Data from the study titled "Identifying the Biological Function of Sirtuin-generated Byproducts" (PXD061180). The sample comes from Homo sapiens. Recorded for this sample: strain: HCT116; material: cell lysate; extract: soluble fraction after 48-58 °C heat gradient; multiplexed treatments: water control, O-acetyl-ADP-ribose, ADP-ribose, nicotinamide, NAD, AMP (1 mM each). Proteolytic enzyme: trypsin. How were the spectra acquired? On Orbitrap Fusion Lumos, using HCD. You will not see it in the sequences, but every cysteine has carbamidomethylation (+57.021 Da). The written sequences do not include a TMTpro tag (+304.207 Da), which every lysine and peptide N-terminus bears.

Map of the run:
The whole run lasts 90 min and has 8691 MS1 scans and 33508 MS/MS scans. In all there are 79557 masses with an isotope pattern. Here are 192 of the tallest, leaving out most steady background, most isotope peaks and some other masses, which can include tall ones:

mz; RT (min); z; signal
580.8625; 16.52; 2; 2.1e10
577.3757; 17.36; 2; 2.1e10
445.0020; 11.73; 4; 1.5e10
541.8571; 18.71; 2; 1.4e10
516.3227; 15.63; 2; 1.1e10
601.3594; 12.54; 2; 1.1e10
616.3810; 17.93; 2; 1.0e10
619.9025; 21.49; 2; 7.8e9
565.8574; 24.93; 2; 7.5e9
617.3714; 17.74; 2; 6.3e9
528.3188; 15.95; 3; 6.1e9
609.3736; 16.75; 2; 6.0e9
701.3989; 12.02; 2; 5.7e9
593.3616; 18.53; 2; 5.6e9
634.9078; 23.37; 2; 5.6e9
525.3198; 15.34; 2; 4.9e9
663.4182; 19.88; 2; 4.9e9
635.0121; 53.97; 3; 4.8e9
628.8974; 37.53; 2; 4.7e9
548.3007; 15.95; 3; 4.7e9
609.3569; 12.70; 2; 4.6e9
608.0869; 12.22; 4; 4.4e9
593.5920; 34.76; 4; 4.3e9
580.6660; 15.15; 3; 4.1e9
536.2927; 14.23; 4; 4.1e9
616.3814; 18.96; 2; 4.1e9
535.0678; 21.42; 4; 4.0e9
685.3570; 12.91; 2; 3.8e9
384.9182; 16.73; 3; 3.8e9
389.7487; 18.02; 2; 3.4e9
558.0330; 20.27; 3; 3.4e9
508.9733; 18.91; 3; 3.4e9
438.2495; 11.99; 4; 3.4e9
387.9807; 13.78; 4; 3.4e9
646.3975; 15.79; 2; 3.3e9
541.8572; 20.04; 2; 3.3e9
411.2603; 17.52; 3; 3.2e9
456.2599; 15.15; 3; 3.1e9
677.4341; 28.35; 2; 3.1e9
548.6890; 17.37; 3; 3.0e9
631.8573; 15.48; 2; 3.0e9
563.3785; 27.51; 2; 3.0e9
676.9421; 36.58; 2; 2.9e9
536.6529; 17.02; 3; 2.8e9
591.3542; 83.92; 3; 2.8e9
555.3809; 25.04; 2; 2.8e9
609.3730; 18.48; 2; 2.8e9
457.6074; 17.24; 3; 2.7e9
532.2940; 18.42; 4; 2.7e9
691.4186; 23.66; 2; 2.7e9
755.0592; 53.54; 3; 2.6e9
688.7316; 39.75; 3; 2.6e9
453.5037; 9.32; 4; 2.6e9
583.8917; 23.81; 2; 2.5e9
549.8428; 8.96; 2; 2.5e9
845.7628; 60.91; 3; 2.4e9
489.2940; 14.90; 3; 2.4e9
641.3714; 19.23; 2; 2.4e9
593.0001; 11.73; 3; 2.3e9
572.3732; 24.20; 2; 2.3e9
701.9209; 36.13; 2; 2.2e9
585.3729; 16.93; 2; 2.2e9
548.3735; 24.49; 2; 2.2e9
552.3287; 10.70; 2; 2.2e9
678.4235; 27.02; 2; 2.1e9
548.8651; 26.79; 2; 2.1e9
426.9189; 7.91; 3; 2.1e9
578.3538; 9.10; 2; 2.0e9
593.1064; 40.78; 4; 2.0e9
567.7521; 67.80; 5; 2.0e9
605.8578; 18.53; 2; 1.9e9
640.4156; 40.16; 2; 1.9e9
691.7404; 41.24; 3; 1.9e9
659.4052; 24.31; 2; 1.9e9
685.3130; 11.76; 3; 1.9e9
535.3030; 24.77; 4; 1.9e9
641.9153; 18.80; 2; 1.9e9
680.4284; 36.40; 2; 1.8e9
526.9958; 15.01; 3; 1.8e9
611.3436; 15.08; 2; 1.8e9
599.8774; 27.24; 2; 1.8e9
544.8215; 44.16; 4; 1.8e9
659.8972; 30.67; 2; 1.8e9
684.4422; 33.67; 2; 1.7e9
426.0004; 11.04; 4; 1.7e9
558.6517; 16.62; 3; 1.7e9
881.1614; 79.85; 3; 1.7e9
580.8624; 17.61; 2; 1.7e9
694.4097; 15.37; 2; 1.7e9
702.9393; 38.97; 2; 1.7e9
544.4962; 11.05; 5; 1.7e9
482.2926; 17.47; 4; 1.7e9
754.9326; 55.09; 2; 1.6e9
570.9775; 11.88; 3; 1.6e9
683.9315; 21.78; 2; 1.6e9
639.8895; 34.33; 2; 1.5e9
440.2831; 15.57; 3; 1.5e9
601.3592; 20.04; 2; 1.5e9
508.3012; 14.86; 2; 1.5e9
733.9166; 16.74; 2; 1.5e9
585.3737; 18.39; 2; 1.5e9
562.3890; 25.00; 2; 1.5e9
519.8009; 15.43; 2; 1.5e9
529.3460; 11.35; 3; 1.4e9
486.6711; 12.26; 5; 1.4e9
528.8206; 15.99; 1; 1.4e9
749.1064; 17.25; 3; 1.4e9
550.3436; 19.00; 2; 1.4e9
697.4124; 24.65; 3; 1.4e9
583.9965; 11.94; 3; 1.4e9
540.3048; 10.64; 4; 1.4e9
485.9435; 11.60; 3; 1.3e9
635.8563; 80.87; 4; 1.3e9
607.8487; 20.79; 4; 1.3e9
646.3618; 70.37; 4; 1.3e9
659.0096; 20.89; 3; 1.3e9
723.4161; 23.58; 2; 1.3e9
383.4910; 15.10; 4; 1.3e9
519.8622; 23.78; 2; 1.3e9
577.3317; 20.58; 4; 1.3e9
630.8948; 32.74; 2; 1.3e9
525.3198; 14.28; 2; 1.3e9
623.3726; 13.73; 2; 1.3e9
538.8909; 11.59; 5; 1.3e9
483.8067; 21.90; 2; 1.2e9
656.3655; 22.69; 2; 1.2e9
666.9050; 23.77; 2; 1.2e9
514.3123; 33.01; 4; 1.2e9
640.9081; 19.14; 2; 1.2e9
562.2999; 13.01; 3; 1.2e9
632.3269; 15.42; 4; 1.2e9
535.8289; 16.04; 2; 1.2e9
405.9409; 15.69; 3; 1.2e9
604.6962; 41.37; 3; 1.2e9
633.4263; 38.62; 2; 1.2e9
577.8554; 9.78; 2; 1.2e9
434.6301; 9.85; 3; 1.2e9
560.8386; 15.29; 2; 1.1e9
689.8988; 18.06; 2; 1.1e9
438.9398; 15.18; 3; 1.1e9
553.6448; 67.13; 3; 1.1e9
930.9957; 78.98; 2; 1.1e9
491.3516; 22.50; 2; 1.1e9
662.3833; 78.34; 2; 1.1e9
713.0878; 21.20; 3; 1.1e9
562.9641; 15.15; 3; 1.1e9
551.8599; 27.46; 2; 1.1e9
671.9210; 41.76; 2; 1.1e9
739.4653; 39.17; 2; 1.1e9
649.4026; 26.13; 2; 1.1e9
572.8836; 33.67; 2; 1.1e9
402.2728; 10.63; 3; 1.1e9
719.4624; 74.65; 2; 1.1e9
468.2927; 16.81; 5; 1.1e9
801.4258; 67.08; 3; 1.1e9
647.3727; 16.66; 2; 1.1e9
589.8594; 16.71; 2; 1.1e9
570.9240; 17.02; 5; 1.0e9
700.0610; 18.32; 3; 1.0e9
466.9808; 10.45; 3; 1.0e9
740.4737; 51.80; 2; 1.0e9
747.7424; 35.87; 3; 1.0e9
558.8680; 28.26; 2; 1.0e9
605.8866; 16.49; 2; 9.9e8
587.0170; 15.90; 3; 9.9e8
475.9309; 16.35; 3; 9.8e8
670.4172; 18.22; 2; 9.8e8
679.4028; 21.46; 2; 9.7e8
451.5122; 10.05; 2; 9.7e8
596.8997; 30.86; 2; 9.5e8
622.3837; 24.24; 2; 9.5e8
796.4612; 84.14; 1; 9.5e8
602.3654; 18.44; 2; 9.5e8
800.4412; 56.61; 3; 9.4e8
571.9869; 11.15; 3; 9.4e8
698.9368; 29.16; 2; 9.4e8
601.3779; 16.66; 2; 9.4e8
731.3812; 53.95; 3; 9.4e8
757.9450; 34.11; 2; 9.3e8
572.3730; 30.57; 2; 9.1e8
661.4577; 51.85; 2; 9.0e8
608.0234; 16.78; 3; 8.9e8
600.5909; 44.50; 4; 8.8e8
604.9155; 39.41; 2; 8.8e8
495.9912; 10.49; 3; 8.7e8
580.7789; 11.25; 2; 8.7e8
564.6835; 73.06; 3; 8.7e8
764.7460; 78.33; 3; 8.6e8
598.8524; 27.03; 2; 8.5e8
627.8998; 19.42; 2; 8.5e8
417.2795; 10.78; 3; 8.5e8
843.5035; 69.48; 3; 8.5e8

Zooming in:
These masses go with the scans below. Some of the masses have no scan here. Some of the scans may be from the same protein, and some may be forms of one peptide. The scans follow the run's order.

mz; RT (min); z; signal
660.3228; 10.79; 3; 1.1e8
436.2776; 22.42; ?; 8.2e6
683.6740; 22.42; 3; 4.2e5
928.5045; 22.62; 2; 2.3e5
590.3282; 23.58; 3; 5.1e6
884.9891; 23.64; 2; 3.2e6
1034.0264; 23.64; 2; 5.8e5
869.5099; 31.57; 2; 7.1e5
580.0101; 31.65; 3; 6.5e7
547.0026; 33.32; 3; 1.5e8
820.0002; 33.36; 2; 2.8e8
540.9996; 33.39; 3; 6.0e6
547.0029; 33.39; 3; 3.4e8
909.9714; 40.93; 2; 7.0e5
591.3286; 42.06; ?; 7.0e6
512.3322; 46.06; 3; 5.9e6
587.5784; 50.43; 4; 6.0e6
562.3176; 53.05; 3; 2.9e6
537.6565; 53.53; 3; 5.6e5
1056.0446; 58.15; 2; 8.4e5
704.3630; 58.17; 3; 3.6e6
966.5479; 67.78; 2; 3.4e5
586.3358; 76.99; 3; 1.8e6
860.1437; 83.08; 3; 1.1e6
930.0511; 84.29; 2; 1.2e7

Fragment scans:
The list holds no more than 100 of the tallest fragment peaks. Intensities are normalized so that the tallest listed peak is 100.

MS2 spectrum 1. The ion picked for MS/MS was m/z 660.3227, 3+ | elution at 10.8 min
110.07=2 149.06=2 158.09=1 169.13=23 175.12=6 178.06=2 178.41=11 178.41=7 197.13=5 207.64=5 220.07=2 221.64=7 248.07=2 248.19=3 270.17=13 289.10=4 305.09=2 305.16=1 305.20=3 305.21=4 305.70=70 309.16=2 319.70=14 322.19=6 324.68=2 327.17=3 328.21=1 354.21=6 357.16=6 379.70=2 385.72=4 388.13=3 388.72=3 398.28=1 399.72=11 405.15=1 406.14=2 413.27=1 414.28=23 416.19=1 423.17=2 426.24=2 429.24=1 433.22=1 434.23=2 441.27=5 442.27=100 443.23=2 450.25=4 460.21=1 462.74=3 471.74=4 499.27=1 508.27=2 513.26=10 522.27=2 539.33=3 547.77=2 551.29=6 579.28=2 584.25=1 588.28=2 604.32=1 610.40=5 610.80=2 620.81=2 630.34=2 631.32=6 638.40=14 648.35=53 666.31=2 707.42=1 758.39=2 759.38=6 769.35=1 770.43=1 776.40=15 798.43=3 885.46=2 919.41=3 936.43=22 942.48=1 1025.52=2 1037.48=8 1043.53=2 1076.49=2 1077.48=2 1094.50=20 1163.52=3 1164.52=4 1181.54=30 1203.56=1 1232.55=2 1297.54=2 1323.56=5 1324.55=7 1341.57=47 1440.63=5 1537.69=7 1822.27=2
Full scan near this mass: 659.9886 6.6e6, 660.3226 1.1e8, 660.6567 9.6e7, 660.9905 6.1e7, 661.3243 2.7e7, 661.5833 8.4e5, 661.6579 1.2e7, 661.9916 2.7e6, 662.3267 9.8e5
Peak labels:
175.12 → y1 +R
322.19 → y2 +F
450.25 → y3 +Q
551.29 → y4 +T
648.35 → y5 +P
324.68 → y5++
776.40 → y6 +Q
936.43 → y7 +C
1037.48 → y8 +T
1094.50 → y9 +G
1181.54 → y10 +S
1341.57 → y11 +C
1440.63 → y12 +V
1537.69 → y13 +P
769.35 → y13++
442.27 → b1 +H
221.64 → b1++
539.33 → b2 +P
270.17 → b2++
638.40 → b3 +V
319.70 → b3++
798.43 → b4 +C
399.72 → b4++
885.46 → b5 +S
443.23 → b5++
942.48 → b6 +G
471.74 → b6++
1043.53 → b7 +T
522.27 → b7++
1203.56 → b8 +C
666.31 → b9++ +Q
158.09 → y1-NH3
305.16 → y2-NH3
433.22 → y3-NH3
630.34 → y5-H2O
631.32 → y5-NH3
758.39 → y6-H2O
759.38 → y6-NH3
379.70 → y6-H2O++
919.41 → y7-NH3
460.21 → y7-NH3++
1076.49 → y9-H2O
1077.48 → y9-NH3
1163.52 → y10-H2O
1164.52 → y10-NH3
1323.56 → y11-H2O
1324.55 → y11-NH3
434.23 → b5-H2O++
462.74 → b6-H2O++
1025.52 → b7-H2O
513.26 → b7-H2O++
414.28 → a1
610.40 → a3
770.43 → a4
169.13 → internal PV-CO
197.13 → internal PV
220.07 → internal CS-CO
248.07 → internal CS
289.10 → internal CQ
305.09 → internal CSG
309.16 → internal QPT-H2O
327.17 → internal QPT
357.16 → internal PVC
406.14 → internal CSGT
110.07 → immonium H
305.21 → whole tag
Best match: HPVCSGTCQPTQFR [0.99]

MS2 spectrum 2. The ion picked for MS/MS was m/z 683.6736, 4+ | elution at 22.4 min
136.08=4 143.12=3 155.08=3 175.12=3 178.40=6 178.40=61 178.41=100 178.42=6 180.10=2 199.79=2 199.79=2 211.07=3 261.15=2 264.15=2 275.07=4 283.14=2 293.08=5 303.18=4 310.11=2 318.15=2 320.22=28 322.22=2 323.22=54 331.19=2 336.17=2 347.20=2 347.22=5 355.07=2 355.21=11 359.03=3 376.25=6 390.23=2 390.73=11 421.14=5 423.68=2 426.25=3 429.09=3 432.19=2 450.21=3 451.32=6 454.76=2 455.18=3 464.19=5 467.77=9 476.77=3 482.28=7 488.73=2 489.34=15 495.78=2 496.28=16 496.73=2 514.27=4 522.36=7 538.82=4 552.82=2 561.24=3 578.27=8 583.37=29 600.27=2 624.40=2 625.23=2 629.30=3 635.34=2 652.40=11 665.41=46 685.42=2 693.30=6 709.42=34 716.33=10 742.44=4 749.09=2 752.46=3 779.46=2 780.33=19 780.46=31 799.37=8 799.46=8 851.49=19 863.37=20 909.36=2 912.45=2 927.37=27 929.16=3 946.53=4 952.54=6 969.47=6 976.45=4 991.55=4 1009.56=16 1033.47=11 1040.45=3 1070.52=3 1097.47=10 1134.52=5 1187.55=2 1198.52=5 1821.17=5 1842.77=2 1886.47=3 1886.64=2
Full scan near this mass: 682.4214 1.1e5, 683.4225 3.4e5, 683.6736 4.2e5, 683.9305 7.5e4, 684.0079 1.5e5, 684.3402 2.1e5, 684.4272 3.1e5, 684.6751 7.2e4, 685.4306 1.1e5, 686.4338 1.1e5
Peak labels: -
Best match: unassigned

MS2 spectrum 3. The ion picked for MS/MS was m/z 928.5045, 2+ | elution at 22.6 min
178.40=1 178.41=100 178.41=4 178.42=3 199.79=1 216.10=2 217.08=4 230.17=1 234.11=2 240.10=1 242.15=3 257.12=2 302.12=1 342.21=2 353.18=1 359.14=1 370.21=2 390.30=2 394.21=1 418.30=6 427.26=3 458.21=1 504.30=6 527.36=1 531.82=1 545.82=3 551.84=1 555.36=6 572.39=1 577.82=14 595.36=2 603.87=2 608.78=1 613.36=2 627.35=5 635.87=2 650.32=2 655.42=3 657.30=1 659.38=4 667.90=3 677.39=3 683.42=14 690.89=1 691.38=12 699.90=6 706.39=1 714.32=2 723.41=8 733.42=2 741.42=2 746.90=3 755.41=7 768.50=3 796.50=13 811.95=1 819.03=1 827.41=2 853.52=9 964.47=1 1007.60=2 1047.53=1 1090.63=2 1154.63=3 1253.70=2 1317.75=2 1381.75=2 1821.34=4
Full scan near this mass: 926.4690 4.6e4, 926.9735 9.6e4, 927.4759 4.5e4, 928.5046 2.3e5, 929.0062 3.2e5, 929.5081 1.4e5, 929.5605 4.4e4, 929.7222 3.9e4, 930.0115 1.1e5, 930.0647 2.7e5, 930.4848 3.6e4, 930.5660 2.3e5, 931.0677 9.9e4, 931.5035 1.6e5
Peak labels:
234.11 → y2 +QS
418.30 → b1 +I
555.36 → b2 +H
683.42 → b3 +Q
796.50 → b4 +I
853.52 → b5 +G
1007.60 → b7 +PG
504.30 → b7++
1154.63 → b8 +M[Oxidation]
577.82 → b8++
1253.70 → b9 +V
627.35 → b9++
1381.75 → b10 +Q
691.38 → b10++
755.41 → b11++ +Q
811.95 → b12++ +I
216.10 → y2-H2O
217.08 → y2-NH3
1090.63 → b8-CH4SO
1317.75 → b10-CH4SO
746.90 → b11-NH3++
390.30 → a1
527.36 → a2
655.42 → a3
768.50 → a4
302.12 → internal PGM[Oxidation]
359.14 → internal GPGM[Oxidation]
370.21 → internal QQI
657.30 → internal PGM[Oxidation]VQQ
Best match: IHQIGPGM[Oxidation]VQQIQS [0.99]

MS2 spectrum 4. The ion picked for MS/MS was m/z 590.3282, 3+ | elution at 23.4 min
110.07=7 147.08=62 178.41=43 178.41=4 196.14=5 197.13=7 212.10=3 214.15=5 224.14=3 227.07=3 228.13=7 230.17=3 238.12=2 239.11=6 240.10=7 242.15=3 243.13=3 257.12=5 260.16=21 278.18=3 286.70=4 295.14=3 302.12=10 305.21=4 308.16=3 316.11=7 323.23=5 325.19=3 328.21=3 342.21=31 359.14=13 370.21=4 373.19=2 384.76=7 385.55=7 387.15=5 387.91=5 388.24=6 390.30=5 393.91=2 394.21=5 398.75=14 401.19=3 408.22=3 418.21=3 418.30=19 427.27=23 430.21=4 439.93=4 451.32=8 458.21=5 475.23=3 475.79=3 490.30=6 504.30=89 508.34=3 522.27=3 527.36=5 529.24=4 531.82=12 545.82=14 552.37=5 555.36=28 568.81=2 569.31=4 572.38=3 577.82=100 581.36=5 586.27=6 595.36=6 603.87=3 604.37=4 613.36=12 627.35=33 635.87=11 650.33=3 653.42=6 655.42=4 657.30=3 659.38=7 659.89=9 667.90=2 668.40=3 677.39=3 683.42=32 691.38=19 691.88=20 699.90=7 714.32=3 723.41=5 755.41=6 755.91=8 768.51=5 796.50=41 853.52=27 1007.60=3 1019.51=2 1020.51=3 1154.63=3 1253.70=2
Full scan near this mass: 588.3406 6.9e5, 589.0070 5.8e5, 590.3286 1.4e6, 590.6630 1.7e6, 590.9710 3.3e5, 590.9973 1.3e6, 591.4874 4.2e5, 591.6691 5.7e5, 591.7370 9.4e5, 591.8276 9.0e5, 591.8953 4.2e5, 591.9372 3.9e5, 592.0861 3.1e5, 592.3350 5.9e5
Relative to scan 3, this peptide measures about 87.03 Da lighter. The peaks in common include that scan's b7, b7++, b8, b8++, b9, b9++, b10++ and b11++. Moved by the same mass: that scan's y2 to 147.08 (y1 here).
Peak labels:
147.08 → y1 +Q
260.16 → y2 +I
418.30 → b1 +I
555.36 → b2 +H
278.18 → b2++
683.42 → b3 +Q
342.21 → b3++
796.50 → b4 +I
398.75 → b4++
853.52 → b5 +G
427.27 → b5++
475.79 → b6++ +P
1007.60 → b7 +G
504.30 → b7++
1154.63 → b8 +M[Oxidation]
577.82 → b8++
1253.70 → b9 +V
627.35 → b9++
691.38 → b10++ +Q
755.41 → b11++ +Q
242.15 → y2-H2O
243.13 → y2-NH3
370.21 → y3-H2O
568.81 → b8-H2O++
569.31 → b8-NH3++
390.30 → a1
527.36 → a2
655.42 → a3
768.51 → a4
212.10 → internal GPG
228.13 → internal VQ
257.12 → internal QQ
302.12 → internal PGM[Oxidation]
325.19 → internal IGPG
359.14 → internal GPGM[Oxidation]
401.19 → internal PGM[Oxidation]V
529.24 → internal PGM[Oxidation]VQ
657.30 → internal PGM[Oxidation]VQQ
110.07 → immonium H
305.21 → whole tag
691.88 → b10++ iso1
755.91 → b11++ iso1
Best match: IHQIGPGM[Oxidation]VQQIQ [0.99]

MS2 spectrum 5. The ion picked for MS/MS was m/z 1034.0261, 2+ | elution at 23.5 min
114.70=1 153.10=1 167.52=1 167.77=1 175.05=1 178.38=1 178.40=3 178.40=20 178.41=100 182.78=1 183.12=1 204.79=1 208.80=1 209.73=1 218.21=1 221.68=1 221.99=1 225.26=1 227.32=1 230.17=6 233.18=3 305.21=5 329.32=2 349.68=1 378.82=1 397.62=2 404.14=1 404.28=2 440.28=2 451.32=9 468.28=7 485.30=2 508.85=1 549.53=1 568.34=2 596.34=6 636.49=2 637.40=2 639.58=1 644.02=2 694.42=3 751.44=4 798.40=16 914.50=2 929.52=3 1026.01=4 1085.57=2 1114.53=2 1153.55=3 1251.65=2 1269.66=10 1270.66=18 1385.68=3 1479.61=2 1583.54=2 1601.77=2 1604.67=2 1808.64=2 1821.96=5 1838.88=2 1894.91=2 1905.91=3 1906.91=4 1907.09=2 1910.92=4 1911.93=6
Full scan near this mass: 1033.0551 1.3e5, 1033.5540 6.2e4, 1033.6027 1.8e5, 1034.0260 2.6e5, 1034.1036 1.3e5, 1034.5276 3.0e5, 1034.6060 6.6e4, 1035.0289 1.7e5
Peak labels:
451.32 → y1 +K
637.40 → y2 +W
694.42 → y3 +G
751.44 → y4 +G
914.50 → y5 +Y
1085.57 → y7 +GN
1269.66 → y9 +PS
468.28 → b1 +Y
596.34 → b2 +Q
798.40 → b4 +SD
1153.55 → b8
1251.65 → y9-H2O
440.28 → a1
568.34 → a2
305.21 → whole tag
Best match: YQSDPSGNYGGWK [0.99]

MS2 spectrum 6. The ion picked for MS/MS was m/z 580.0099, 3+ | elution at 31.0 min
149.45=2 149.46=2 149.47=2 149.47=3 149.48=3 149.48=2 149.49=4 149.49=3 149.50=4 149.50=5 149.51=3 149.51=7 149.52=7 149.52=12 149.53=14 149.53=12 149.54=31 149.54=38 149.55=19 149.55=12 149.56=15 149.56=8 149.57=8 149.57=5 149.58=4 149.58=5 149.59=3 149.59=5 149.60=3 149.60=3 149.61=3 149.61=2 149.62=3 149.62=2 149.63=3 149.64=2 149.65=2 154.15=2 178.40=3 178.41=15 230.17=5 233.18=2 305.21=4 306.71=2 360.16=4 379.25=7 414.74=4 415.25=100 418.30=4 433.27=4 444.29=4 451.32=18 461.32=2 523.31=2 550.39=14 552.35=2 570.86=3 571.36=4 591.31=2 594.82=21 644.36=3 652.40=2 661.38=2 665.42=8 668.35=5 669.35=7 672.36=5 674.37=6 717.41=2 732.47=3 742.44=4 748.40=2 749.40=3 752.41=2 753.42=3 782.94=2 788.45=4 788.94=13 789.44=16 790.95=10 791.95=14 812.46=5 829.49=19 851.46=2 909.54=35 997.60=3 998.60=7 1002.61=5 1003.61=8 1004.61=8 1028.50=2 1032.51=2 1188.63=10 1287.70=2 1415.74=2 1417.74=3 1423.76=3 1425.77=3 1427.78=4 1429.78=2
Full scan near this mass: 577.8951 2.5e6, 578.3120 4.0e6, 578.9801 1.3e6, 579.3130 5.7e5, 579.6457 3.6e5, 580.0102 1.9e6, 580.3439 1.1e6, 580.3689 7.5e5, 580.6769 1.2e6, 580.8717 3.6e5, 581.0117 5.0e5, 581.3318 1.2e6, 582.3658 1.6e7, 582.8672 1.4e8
Peak labels:
451.32 → y1 +K
550.39 → y2 +V
665.42 → y3 +D
909.54 → y5 +PF
461.32 → b1 +R
829.49 → b5
415.25 → b5++
1188.63 → b8 +PFD
594.82 → b8++
1287.70 → b9 +V
644.36 → b9++
812.46 → b5-NH3
360.16 → internal DPF
305.21 → whole tag
Best match: RPVGDPFDVK [0.98]

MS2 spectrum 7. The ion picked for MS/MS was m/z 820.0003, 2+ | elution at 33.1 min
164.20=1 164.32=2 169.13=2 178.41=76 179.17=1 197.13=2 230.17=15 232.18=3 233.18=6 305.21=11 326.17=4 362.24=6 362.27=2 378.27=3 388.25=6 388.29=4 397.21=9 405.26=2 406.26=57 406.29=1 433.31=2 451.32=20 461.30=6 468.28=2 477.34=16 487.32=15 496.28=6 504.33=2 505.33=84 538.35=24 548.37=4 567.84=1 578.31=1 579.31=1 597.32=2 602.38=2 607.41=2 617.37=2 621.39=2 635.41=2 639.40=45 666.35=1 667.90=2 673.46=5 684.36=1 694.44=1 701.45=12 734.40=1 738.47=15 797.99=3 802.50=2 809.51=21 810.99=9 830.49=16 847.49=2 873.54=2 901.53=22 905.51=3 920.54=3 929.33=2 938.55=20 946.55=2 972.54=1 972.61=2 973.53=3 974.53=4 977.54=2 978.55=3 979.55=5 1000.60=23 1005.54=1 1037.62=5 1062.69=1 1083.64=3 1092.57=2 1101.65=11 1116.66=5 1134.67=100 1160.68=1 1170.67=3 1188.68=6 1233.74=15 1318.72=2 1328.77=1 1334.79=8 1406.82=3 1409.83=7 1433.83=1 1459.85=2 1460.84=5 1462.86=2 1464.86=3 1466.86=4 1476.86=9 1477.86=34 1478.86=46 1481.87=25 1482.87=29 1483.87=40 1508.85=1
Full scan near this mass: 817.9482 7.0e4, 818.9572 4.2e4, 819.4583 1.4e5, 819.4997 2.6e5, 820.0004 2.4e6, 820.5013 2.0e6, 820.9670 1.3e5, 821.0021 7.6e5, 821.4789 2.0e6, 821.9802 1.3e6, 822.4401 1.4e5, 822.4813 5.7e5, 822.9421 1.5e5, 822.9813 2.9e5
Peak labels:
451.32 → y1 +K
538.35 → y2 +S
639.40 → y3 +T
738.47 → y4 +V
809.51 → y5 +A
405.26 → y5++
938.55 → y6 +E
1037.62 → y7 +V
1134.67 → y8 +P
567.84 → y8++
1233.74 → y9 +V
617.37 → y9++
406.26 → b1 +T
505.33 → b2 +V
602.38 → b3 +P
701.45 → b4 +V
830.49 → b5 +E
901.53 → b6 +A
1000.60 → b7 +V
1101.65 → b8 +T
1188.68 → b9 +S
433.31 → y1-H2O
621.39 → y3-H2O
920.54 → y6-H2O
1116.66 → y8-H2O
487.32 → b2-H2O
1083.64 → b8-H2O
1170.67 → b9-H2O
378.27 → a1
477.34 → a2
673.46 → a4
802.50 → a5
873.54 → a6
972.61 → a7
1160.68 → a9
810.99 → precursor-H2O++
169.13 → internal VP-CO
197.13 → internal VP
326.17 → internal PVE
397.21 → internal PVEA
496.28 → internal PVEAV
597.32 → internal PVEAVT
305.21 → whole tag
Best match: TVPVEAVTSK [0.99]

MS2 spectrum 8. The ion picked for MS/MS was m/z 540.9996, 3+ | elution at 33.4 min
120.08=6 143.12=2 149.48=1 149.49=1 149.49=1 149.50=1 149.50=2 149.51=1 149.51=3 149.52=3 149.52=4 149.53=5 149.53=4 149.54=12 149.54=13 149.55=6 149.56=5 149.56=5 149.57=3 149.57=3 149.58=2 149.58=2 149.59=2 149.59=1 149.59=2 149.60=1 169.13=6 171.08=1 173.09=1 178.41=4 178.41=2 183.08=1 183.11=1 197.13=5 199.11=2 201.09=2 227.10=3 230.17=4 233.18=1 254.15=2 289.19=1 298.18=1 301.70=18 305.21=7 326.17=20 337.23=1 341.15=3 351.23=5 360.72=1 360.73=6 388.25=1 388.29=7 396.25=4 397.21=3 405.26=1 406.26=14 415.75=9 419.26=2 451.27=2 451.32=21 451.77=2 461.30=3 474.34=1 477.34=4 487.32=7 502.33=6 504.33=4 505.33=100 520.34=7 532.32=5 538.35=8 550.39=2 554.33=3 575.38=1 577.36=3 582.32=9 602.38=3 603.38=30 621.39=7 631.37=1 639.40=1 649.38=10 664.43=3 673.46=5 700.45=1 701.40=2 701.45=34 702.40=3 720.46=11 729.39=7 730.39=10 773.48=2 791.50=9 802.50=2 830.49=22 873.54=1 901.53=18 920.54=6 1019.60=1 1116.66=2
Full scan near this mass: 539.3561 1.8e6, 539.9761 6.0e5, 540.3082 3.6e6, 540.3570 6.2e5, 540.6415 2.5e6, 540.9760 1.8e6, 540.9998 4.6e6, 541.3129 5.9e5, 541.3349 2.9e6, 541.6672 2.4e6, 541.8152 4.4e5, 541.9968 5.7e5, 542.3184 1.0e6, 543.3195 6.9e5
Peak labels: -
Best match: no reliable match

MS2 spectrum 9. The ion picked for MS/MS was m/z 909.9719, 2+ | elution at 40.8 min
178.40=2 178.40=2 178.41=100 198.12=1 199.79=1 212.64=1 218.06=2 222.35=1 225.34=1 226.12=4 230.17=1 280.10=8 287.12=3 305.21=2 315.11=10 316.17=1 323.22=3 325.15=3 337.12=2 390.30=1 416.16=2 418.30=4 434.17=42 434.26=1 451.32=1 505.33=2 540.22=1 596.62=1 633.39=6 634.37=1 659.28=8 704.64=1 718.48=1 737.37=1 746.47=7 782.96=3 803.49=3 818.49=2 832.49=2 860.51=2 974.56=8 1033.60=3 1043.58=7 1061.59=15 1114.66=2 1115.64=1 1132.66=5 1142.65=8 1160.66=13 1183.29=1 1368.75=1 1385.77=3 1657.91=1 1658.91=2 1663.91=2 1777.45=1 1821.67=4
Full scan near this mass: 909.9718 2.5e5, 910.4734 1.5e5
Peak labels:
280.10 → y2 +CT
337.12 → y3 +G
434.17 → y4 +P
659.28 → y6 +PQ
418.30 → b1 +L
505.33 → b2 +S
633.39 → b3 +Q
746.47 → b4 +L
803.49 → b5 +G
860.51 → b6 +G
974.56 → b7 +N
1061.59 → b8 +S
1160.66 → b9 +V
1385.77 → b11 +PQ
416.16 → y4-H2O
1043.58 → b8-H2O
1142.65 → b9-H2O
1368.75 → b11-NH3
390.30 → a1
718.48 → a4
1033.60 → a8
1132.66 → a9
198.12 → internal PQ-CO
218.06 → internal GC
226.12 → internal PQ
315.11 → internal PGC
540.22 → internal PQPGC
305.21 → whole tag
Best match: LSQLGGNSVPQPGCT [0.99]

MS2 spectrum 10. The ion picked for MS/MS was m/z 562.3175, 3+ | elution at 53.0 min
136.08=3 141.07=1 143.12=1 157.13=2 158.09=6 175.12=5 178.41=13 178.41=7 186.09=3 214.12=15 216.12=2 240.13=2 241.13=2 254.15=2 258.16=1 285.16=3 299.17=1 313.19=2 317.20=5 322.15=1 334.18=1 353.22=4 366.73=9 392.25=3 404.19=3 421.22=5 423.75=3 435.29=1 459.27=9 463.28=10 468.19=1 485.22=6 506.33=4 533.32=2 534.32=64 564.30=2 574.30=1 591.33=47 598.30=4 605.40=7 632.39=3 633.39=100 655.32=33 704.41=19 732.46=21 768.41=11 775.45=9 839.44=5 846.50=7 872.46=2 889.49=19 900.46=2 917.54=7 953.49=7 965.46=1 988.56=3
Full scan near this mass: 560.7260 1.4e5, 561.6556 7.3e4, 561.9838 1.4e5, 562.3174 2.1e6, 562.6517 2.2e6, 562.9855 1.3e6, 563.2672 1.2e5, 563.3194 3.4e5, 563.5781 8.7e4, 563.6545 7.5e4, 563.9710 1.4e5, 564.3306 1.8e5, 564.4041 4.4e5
Peak labels:
175.12 → y1 +R
322.15 → y2 +M[Oxidation]
485.22 → y3 +Y
598.30 → y4 +L
655.32 → y5 +G
768.41 → y6 +I
839.44 → y7 +A
953.49 → y8 +N
392.25 → b1 +S
463.28 → b2 +A
534.32 → b3 +A
633.39 → b4 +V
732.46 → b5 +V
846.50 → b6 +N
917.54 → b7 +A
158.09 → y1-NH3
258.16 → y2-CH4SO
421.22 → y3-CH4SO
468.19 → y3-NH3
591.33 → y5-CH4SO
704.41 → y6-CH4SO
775.45 → y7-CH4SO
889.49 → y8-CH4SO
988.56 → y9-CH4SO
435.29 → a2
506.33 → a3
605.40 → a4
186.09 → internal NA
214.12 → internal VN
285.16 → internal VNA
299.17 → internal NAI
313.19 → internal VVN
334.18 → internal GLY
136.08 → immonium Y
Best match: SAAVVNAIGLYM[Oxidation]R [0.99]

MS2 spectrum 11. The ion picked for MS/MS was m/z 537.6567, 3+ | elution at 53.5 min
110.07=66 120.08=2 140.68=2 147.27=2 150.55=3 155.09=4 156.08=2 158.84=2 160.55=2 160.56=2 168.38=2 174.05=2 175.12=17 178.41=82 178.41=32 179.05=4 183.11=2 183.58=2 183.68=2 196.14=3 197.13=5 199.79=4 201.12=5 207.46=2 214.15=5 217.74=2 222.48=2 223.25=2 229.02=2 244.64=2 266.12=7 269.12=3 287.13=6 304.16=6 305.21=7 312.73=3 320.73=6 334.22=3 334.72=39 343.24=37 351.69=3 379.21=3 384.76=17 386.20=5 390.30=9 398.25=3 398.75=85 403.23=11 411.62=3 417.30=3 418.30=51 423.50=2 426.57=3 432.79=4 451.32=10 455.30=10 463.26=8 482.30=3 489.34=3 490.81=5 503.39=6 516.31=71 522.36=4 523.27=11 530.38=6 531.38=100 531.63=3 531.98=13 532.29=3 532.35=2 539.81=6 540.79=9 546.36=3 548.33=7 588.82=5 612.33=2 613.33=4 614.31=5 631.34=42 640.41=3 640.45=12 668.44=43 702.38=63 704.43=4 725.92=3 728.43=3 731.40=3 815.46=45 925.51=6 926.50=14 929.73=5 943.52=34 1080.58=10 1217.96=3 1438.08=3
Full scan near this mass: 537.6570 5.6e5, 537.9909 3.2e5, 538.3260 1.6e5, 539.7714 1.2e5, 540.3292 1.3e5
Peak labels:
175.12 → y1 +R
304.16 → y2 +E
403.23 → y3 +V
516.31 → y4 +L
631.34 → y5 +D
702.38 → y6 +A
351.69 → y6++
815.46 → y7 +L
943.52 → y8 +Q
1080.58 → y9 +H
540.79 → y9++
418.30 → b1 +L
531.38 → b2 +L
668.44 → b3 +H
334.72 → b3++
398.75 → b4++ +Q
455.30 → b5++ +L
490.81 → b6++ +A
548.33 → b7++ +D
287.13 → y2-NH3
386.20 → y3-NH3
613.33 → y5-H2O
614.31 → y5-NH3
925.51 → y8-H2O
926.50 → y8-NH3
463.26 → y8-H2O++
532.29 → y9-NH3++
588.82 → y10-NH3++
482.30 → b6-NH3++
539.81 → b7-NH3++
390.30 → a1
503.39 → a2
640.45 → a3
531.98 → precursor-NH3+++
266.12 → internal HQ
379.21 → internal LHQ
110.07 → immonium H
305.21 → whole tag
Best match: LLHQLADLVER [0.99]

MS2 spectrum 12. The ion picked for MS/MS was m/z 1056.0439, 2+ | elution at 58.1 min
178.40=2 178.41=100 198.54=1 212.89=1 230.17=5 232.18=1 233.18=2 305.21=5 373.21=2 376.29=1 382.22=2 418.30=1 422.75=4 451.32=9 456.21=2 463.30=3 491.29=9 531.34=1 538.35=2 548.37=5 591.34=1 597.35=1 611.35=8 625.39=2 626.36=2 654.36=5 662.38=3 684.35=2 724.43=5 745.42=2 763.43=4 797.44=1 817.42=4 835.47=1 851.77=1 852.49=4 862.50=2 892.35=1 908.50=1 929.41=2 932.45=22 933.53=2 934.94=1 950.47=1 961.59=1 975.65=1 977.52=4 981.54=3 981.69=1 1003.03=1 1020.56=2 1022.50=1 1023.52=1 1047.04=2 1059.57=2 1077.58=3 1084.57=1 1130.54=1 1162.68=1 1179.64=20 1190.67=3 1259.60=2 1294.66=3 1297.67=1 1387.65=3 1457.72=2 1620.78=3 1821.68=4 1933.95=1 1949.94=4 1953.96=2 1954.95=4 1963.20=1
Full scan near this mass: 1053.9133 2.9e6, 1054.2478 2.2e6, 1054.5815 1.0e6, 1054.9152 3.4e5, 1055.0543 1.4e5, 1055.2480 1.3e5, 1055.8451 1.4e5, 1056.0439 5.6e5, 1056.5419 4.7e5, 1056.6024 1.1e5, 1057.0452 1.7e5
Peak labels:
451.32 → y1 +K
611.35 → y2 +C
724.43 → y3 +I
852.49 → y4 +Q
981.54 → y5 +E
1179.64 → y7 +PT
1294.66 → y8 +D
1457.72 → y9 +Y
1620.78 → y10 +Y
491.29 → b1 +W
654.36 → b2 +Y
817.42 → b3 +Y
932.45 → b4 +D
1130.54 → b6 +PT
1259.60 → b7 +E
1387.65 → b8 +Q
835.47 → y4-NH3
463.30 → a1
626.36 → a2
1047.04 → precursor-H2O++
456.21 → internal PTEQ
305.21 → whole tag
Best match: WYYDPTEQICK [0.99]

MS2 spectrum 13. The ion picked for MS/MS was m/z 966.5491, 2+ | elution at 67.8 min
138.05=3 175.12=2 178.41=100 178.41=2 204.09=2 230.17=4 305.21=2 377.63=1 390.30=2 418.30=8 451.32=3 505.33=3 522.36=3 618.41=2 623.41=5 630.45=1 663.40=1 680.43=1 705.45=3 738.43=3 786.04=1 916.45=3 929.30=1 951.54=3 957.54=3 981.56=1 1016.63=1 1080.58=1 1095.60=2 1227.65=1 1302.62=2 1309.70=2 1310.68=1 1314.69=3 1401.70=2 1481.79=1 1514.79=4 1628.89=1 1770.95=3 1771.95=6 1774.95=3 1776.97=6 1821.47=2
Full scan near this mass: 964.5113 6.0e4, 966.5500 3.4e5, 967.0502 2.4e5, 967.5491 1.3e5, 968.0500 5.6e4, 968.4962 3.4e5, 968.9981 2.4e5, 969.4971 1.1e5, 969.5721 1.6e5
Peak labels:
451.32 → y1 +K
522.36 → y2 +A
623.41 → y3 +T
738.43 → y4 +D
951.54 → y6 +NV
1080.58 → y7 +E
1227.65 → y8 +F
1314.69 → y9 +S
418.30 → b1 +L
505.33 → b2 +S
618.41 → b3 +I
705.45 → b4 +S
981.56 → b6 +FE
1095.60 → b7 +N
1309.70 → b9 +VD
1481.79 → b11 +TA
390.30 → a1
957.54 → precursor-H2O++
305.21 → whole tag
Best match: LSISFENVDTAK [0.99]

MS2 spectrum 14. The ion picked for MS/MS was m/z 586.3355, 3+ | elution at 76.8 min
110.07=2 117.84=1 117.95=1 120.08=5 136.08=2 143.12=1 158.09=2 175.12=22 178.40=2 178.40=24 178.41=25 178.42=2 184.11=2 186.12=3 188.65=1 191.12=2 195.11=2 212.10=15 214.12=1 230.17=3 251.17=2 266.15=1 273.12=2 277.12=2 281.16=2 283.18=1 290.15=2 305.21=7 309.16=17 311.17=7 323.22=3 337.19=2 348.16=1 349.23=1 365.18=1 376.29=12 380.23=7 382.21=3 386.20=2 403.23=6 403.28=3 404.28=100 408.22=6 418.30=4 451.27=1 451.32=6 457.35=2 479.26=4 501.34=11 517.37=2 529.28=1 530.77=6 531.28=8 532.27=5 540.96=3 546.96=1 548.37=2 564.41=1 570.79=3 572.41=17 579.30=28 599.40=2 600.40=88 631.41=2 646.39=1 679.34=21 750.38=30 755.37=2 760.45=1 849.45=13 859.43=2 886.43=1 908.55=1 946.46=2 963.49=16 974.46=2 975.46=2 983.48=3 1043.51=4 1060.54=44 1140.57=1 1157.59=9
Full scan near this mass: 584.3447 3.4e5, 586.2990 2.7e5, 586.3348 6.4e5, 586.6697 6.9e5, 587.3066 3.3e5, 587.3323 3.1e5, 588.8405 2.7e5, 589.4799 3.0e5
Peak labels:
175.12 → y1 +R
290.15 → y2 +D
403.23 → y3 +L
532.27 → y4 +E
679.34 → y5 +F
750.38 → y6 +A
849.45 → y7 +V
963.49 → y8 +N
1060.54 → y9 +P
530.77 → y9++
1157.59 → y10 +P
579.30 → y10++
404.28 → b1 +V
501.34 → b2 +P
600.40 → b3 +V
908.55 → b6 +PPN
158.09 → y1-NH3
273.12 → y2-NH3
386.20 → y3-NH3
946.46 → y8-NH3
1043.51 → y9-NH3
1140.57 → y10-NH3
570.79 → y10-NH3++
376.29 → a1
572.41 → a3
184.11 → internal PN-CO
186.12 → internal NV-CO
195.11 → internal PP
212.10 → internal PN
214.12 → internal NV
277.12 → internal FE
309.16 → internal PPN
311.17 → internal PNV
348.16 → internal AFE
382.21 → internal PNVA
408.22 → internal VPPN
479.26 → internal PPNVA
529.28 → internal PNVAF
120.08 → immonium F
305.21 → whole tag
Best match: VPVPPNVAFELDR [0.99]

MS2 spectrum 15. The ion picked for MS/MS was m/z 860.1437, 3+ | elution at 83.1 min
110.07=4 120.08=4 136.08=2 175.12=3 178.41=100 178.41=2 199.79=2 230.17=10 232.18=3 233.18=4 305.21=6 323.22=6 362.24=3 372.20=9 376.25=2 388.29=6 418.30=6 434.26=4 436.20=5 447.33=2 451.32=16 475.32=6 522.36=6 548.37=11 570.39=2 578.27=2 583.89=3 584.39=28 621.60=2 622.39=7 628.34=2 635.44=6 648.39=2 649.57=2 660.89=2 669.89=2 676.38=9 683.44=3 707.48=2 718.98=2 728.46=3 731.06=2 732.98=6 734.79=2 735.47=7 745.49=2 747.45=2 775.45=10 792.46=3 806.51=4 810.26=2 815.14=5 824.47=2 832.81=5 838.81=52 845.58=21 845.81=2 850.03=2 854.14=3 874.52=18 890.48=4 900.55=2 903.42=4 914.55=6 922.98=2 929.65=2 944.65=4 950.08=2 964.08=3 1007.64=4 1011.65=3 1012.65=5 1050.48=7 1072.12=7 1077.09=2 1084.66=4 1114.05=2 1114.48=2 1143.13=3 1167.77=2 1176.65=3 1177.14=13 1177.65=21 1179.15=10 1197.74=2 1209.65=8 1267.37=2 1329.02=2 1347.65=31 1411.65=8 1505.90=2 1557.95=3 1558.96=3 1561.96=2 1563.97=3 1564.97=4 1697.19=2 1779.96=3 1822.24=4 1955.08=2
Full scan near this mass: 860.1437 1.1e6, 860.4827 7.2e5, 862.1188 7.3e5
Peak labels:
175.12 → y1 +R
436.20 → y3 +NM[Oxidation]
1114.48 → y9
1411.65 → y12 +PTV
362.24 → b1 +G
475.32 → b2 +L
622.39 → b3 +F
735.47 → b4 +I
1167.77 → b5 +K
584.39 → b5++
683.44 → b7++ +PT
732.98 → b8++ +V
806.51 → b9++ +F
850.03 → b10++ +S
914.55 → b11++ +E
964.08 → b12++ +V
1072.12 → b14++ +TD
372.20 → y3-CH4SO
903.42 → y8-CH4SO
1050.48 → y9-CH4SO
1347.65 → y12-CH4SO
1779.96 → y13-CH4SO
447.33 → a2
707.48 → a4
838.81 → precursor-CH4SO+++
854.14 → precursor-H2O+++
120.08 → immonium F
305.21 → whole tag
Best match: GLFIKPTVFSEVTDNM[Oxidation]R [0.99]

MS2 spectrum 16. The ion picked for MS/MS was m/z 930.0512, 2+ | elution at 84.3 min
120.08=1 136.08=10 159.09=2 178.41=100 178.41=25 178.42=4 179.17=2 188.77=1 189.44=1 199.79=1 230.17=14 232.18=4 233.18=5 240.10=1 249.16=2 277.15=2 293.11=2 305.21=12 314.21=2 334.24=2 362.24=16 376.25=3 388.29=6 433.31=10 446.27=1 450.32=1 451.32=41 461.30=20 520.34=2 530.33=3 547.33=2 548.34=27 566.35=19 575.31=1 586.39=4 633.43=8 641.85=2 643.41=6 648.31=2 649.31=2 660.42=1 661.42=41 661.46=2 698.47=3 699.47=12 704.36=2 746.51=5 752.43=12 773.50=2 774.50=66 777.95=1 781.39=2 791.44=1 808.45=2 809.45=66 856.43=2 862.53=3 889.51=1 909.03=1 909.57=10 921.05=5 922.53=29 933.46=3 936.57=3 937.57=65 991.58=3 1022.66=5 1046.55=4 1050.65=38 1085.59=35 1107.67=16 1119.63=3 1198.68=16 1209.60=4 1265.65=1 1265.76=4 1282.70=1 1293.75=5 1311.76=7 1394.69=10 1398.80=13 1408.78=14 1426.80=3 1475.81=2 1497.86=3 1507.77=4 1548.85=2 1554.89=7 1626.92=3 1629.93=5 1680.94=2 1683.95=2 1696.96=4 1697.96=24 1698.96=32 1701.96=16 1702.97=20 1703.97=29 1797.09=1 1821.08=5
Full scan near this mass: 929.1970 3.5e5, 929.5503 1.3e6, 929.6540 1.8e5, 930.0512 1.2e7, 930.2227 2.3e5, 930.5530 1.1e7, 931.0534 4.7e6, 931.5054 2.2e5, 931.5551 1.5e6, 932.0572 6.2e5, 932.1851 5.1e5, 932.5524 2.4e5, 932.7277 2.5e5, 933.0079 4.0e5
Peak labels:
451.32 → y1 +K
566.35 → y2 +D
752.43 → y3 +W
809.45 → y4 +G
922.53 → y5 +I
1085.59 → y6 +Y
1198.68 → y7 +L
1311.76 → y8 +L
1398.80 → y9 +S
1497.86 → y10 +V
362.24 → b1 +G
461.30 → b2 +V
548.34 → b3 +S
661.42 → b4 +L
774.50 → b5 +L
937.57 → b6 +Y
1050.65 → b7 +I
1107.67 → b8 +G
1293.75 → b9 +W
1408.78 → b10 +D
791.44 → y4-H2O
530.33 → b3-H2O
643.41 → b4-H2O
334.24 → a1
433.31 → a2
520.34 → a3
633.43 → a4
746.51 → a5
909.57 → a6
1022.66 → a7
1265.76 → a9
921.05 → precursor-H2O++
249.16 → internal LY-CO
277.15 → internal LY
314.21 → internal SLL
136.08 → immonium Y
159.09 → immonium W
305.21 → whole tag
Best match: GVSLLYIGWDK [0.99]

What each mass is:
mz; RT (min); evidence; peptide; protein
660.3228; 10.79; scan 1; HPVCSGTCQPTQFR; SPINT1
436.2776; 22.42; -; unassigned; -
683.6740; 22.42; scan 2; unassigned; -
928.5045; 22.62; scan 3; IHQIGPGM[Oxidation]VQQIQS; DNAJA1
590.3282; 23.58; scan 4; IHQIGPGM[Oxidation]VQQIQ; DNAJA1
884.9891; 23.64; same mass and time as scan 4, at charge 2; IHQIGPGM[Oxidation]VQQIQ; DNAJA1
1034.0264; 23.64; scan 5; YQSDPSGNYGGWK; PSMA4
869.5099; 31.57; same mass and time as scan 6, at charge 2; RPVGDPFDVK; ALDH1A3
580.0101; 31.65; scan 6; RPVGDPFDVK; ALDH1A3
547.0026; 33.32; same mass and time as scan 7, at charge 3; TVPVEAVTSK; CTTN
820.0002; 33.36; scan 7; TVPVEAVTSK; CTTN
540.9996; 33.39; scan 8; unassigned; -
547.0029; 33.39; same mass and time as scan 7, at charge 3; TVPVEAVTSK; CTTN
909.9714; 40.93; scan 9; LSQLGGNSVPQPGCT; ARHGEF1
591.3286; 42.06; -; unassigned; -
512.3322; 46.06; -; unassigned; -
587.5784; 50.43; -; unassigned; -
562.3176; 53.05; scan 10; SAAVVNAIGLYM[Oxidation]R; ARHGEF1
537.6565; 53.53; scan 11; LLHQLADLVER; ALDH1A3
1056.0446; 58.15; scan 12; WYYDPTEQICK; SPINT1
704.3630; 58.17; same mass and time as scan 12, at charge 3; WYYDPTEQICK; SPINT1
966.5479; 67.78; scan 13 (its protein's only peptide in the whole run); LSISFENVDTAK; TUBGCP5 (rests on one peptide)
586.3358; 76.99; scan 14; VPVPPNVAFELDR; ARHGEF1
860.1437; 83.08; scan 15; GLFIKPTVFSEVTDNM[Oxidation]R; ALDH1A3
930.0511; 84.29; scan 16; GVSLLYIGWDK; PSMA4

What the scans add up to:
- Scans 1 and 12: 2 peptides of Kunitz-type protease inhibitor 1 (SPINT1, O43278). These scans cover residues 266-276 and 328-341 of its 529 residues.
- Scans 3 and 4: 2 peptides of DnaJ homolog subfamily A member 1 (DNAJA1, P31689). These scans cover residues 162-175 of its 397 residues.
- Scans 5 and 16: 2 peptides of Proteasome subunit alpha type-4 (PSMA4, P25789). These scans cover residues 131-141 and 148-160 of its 261 residues.
- Scans 6, 11 and 15: 3 peptides of Retinaldehyde dehydrogenase 3 (ALDH1A3, P47895). These scans cover residues 99-109, 341-350 and 390-406 of its 512 residues.
- Scans 9, 10 and 14: 3 peptides of Rho guanine nucleotide exchange factor 1 (ARHGEF1, Q92888). These scans cover residues 112-124, 215-227 and 898-912 of its 912 residues.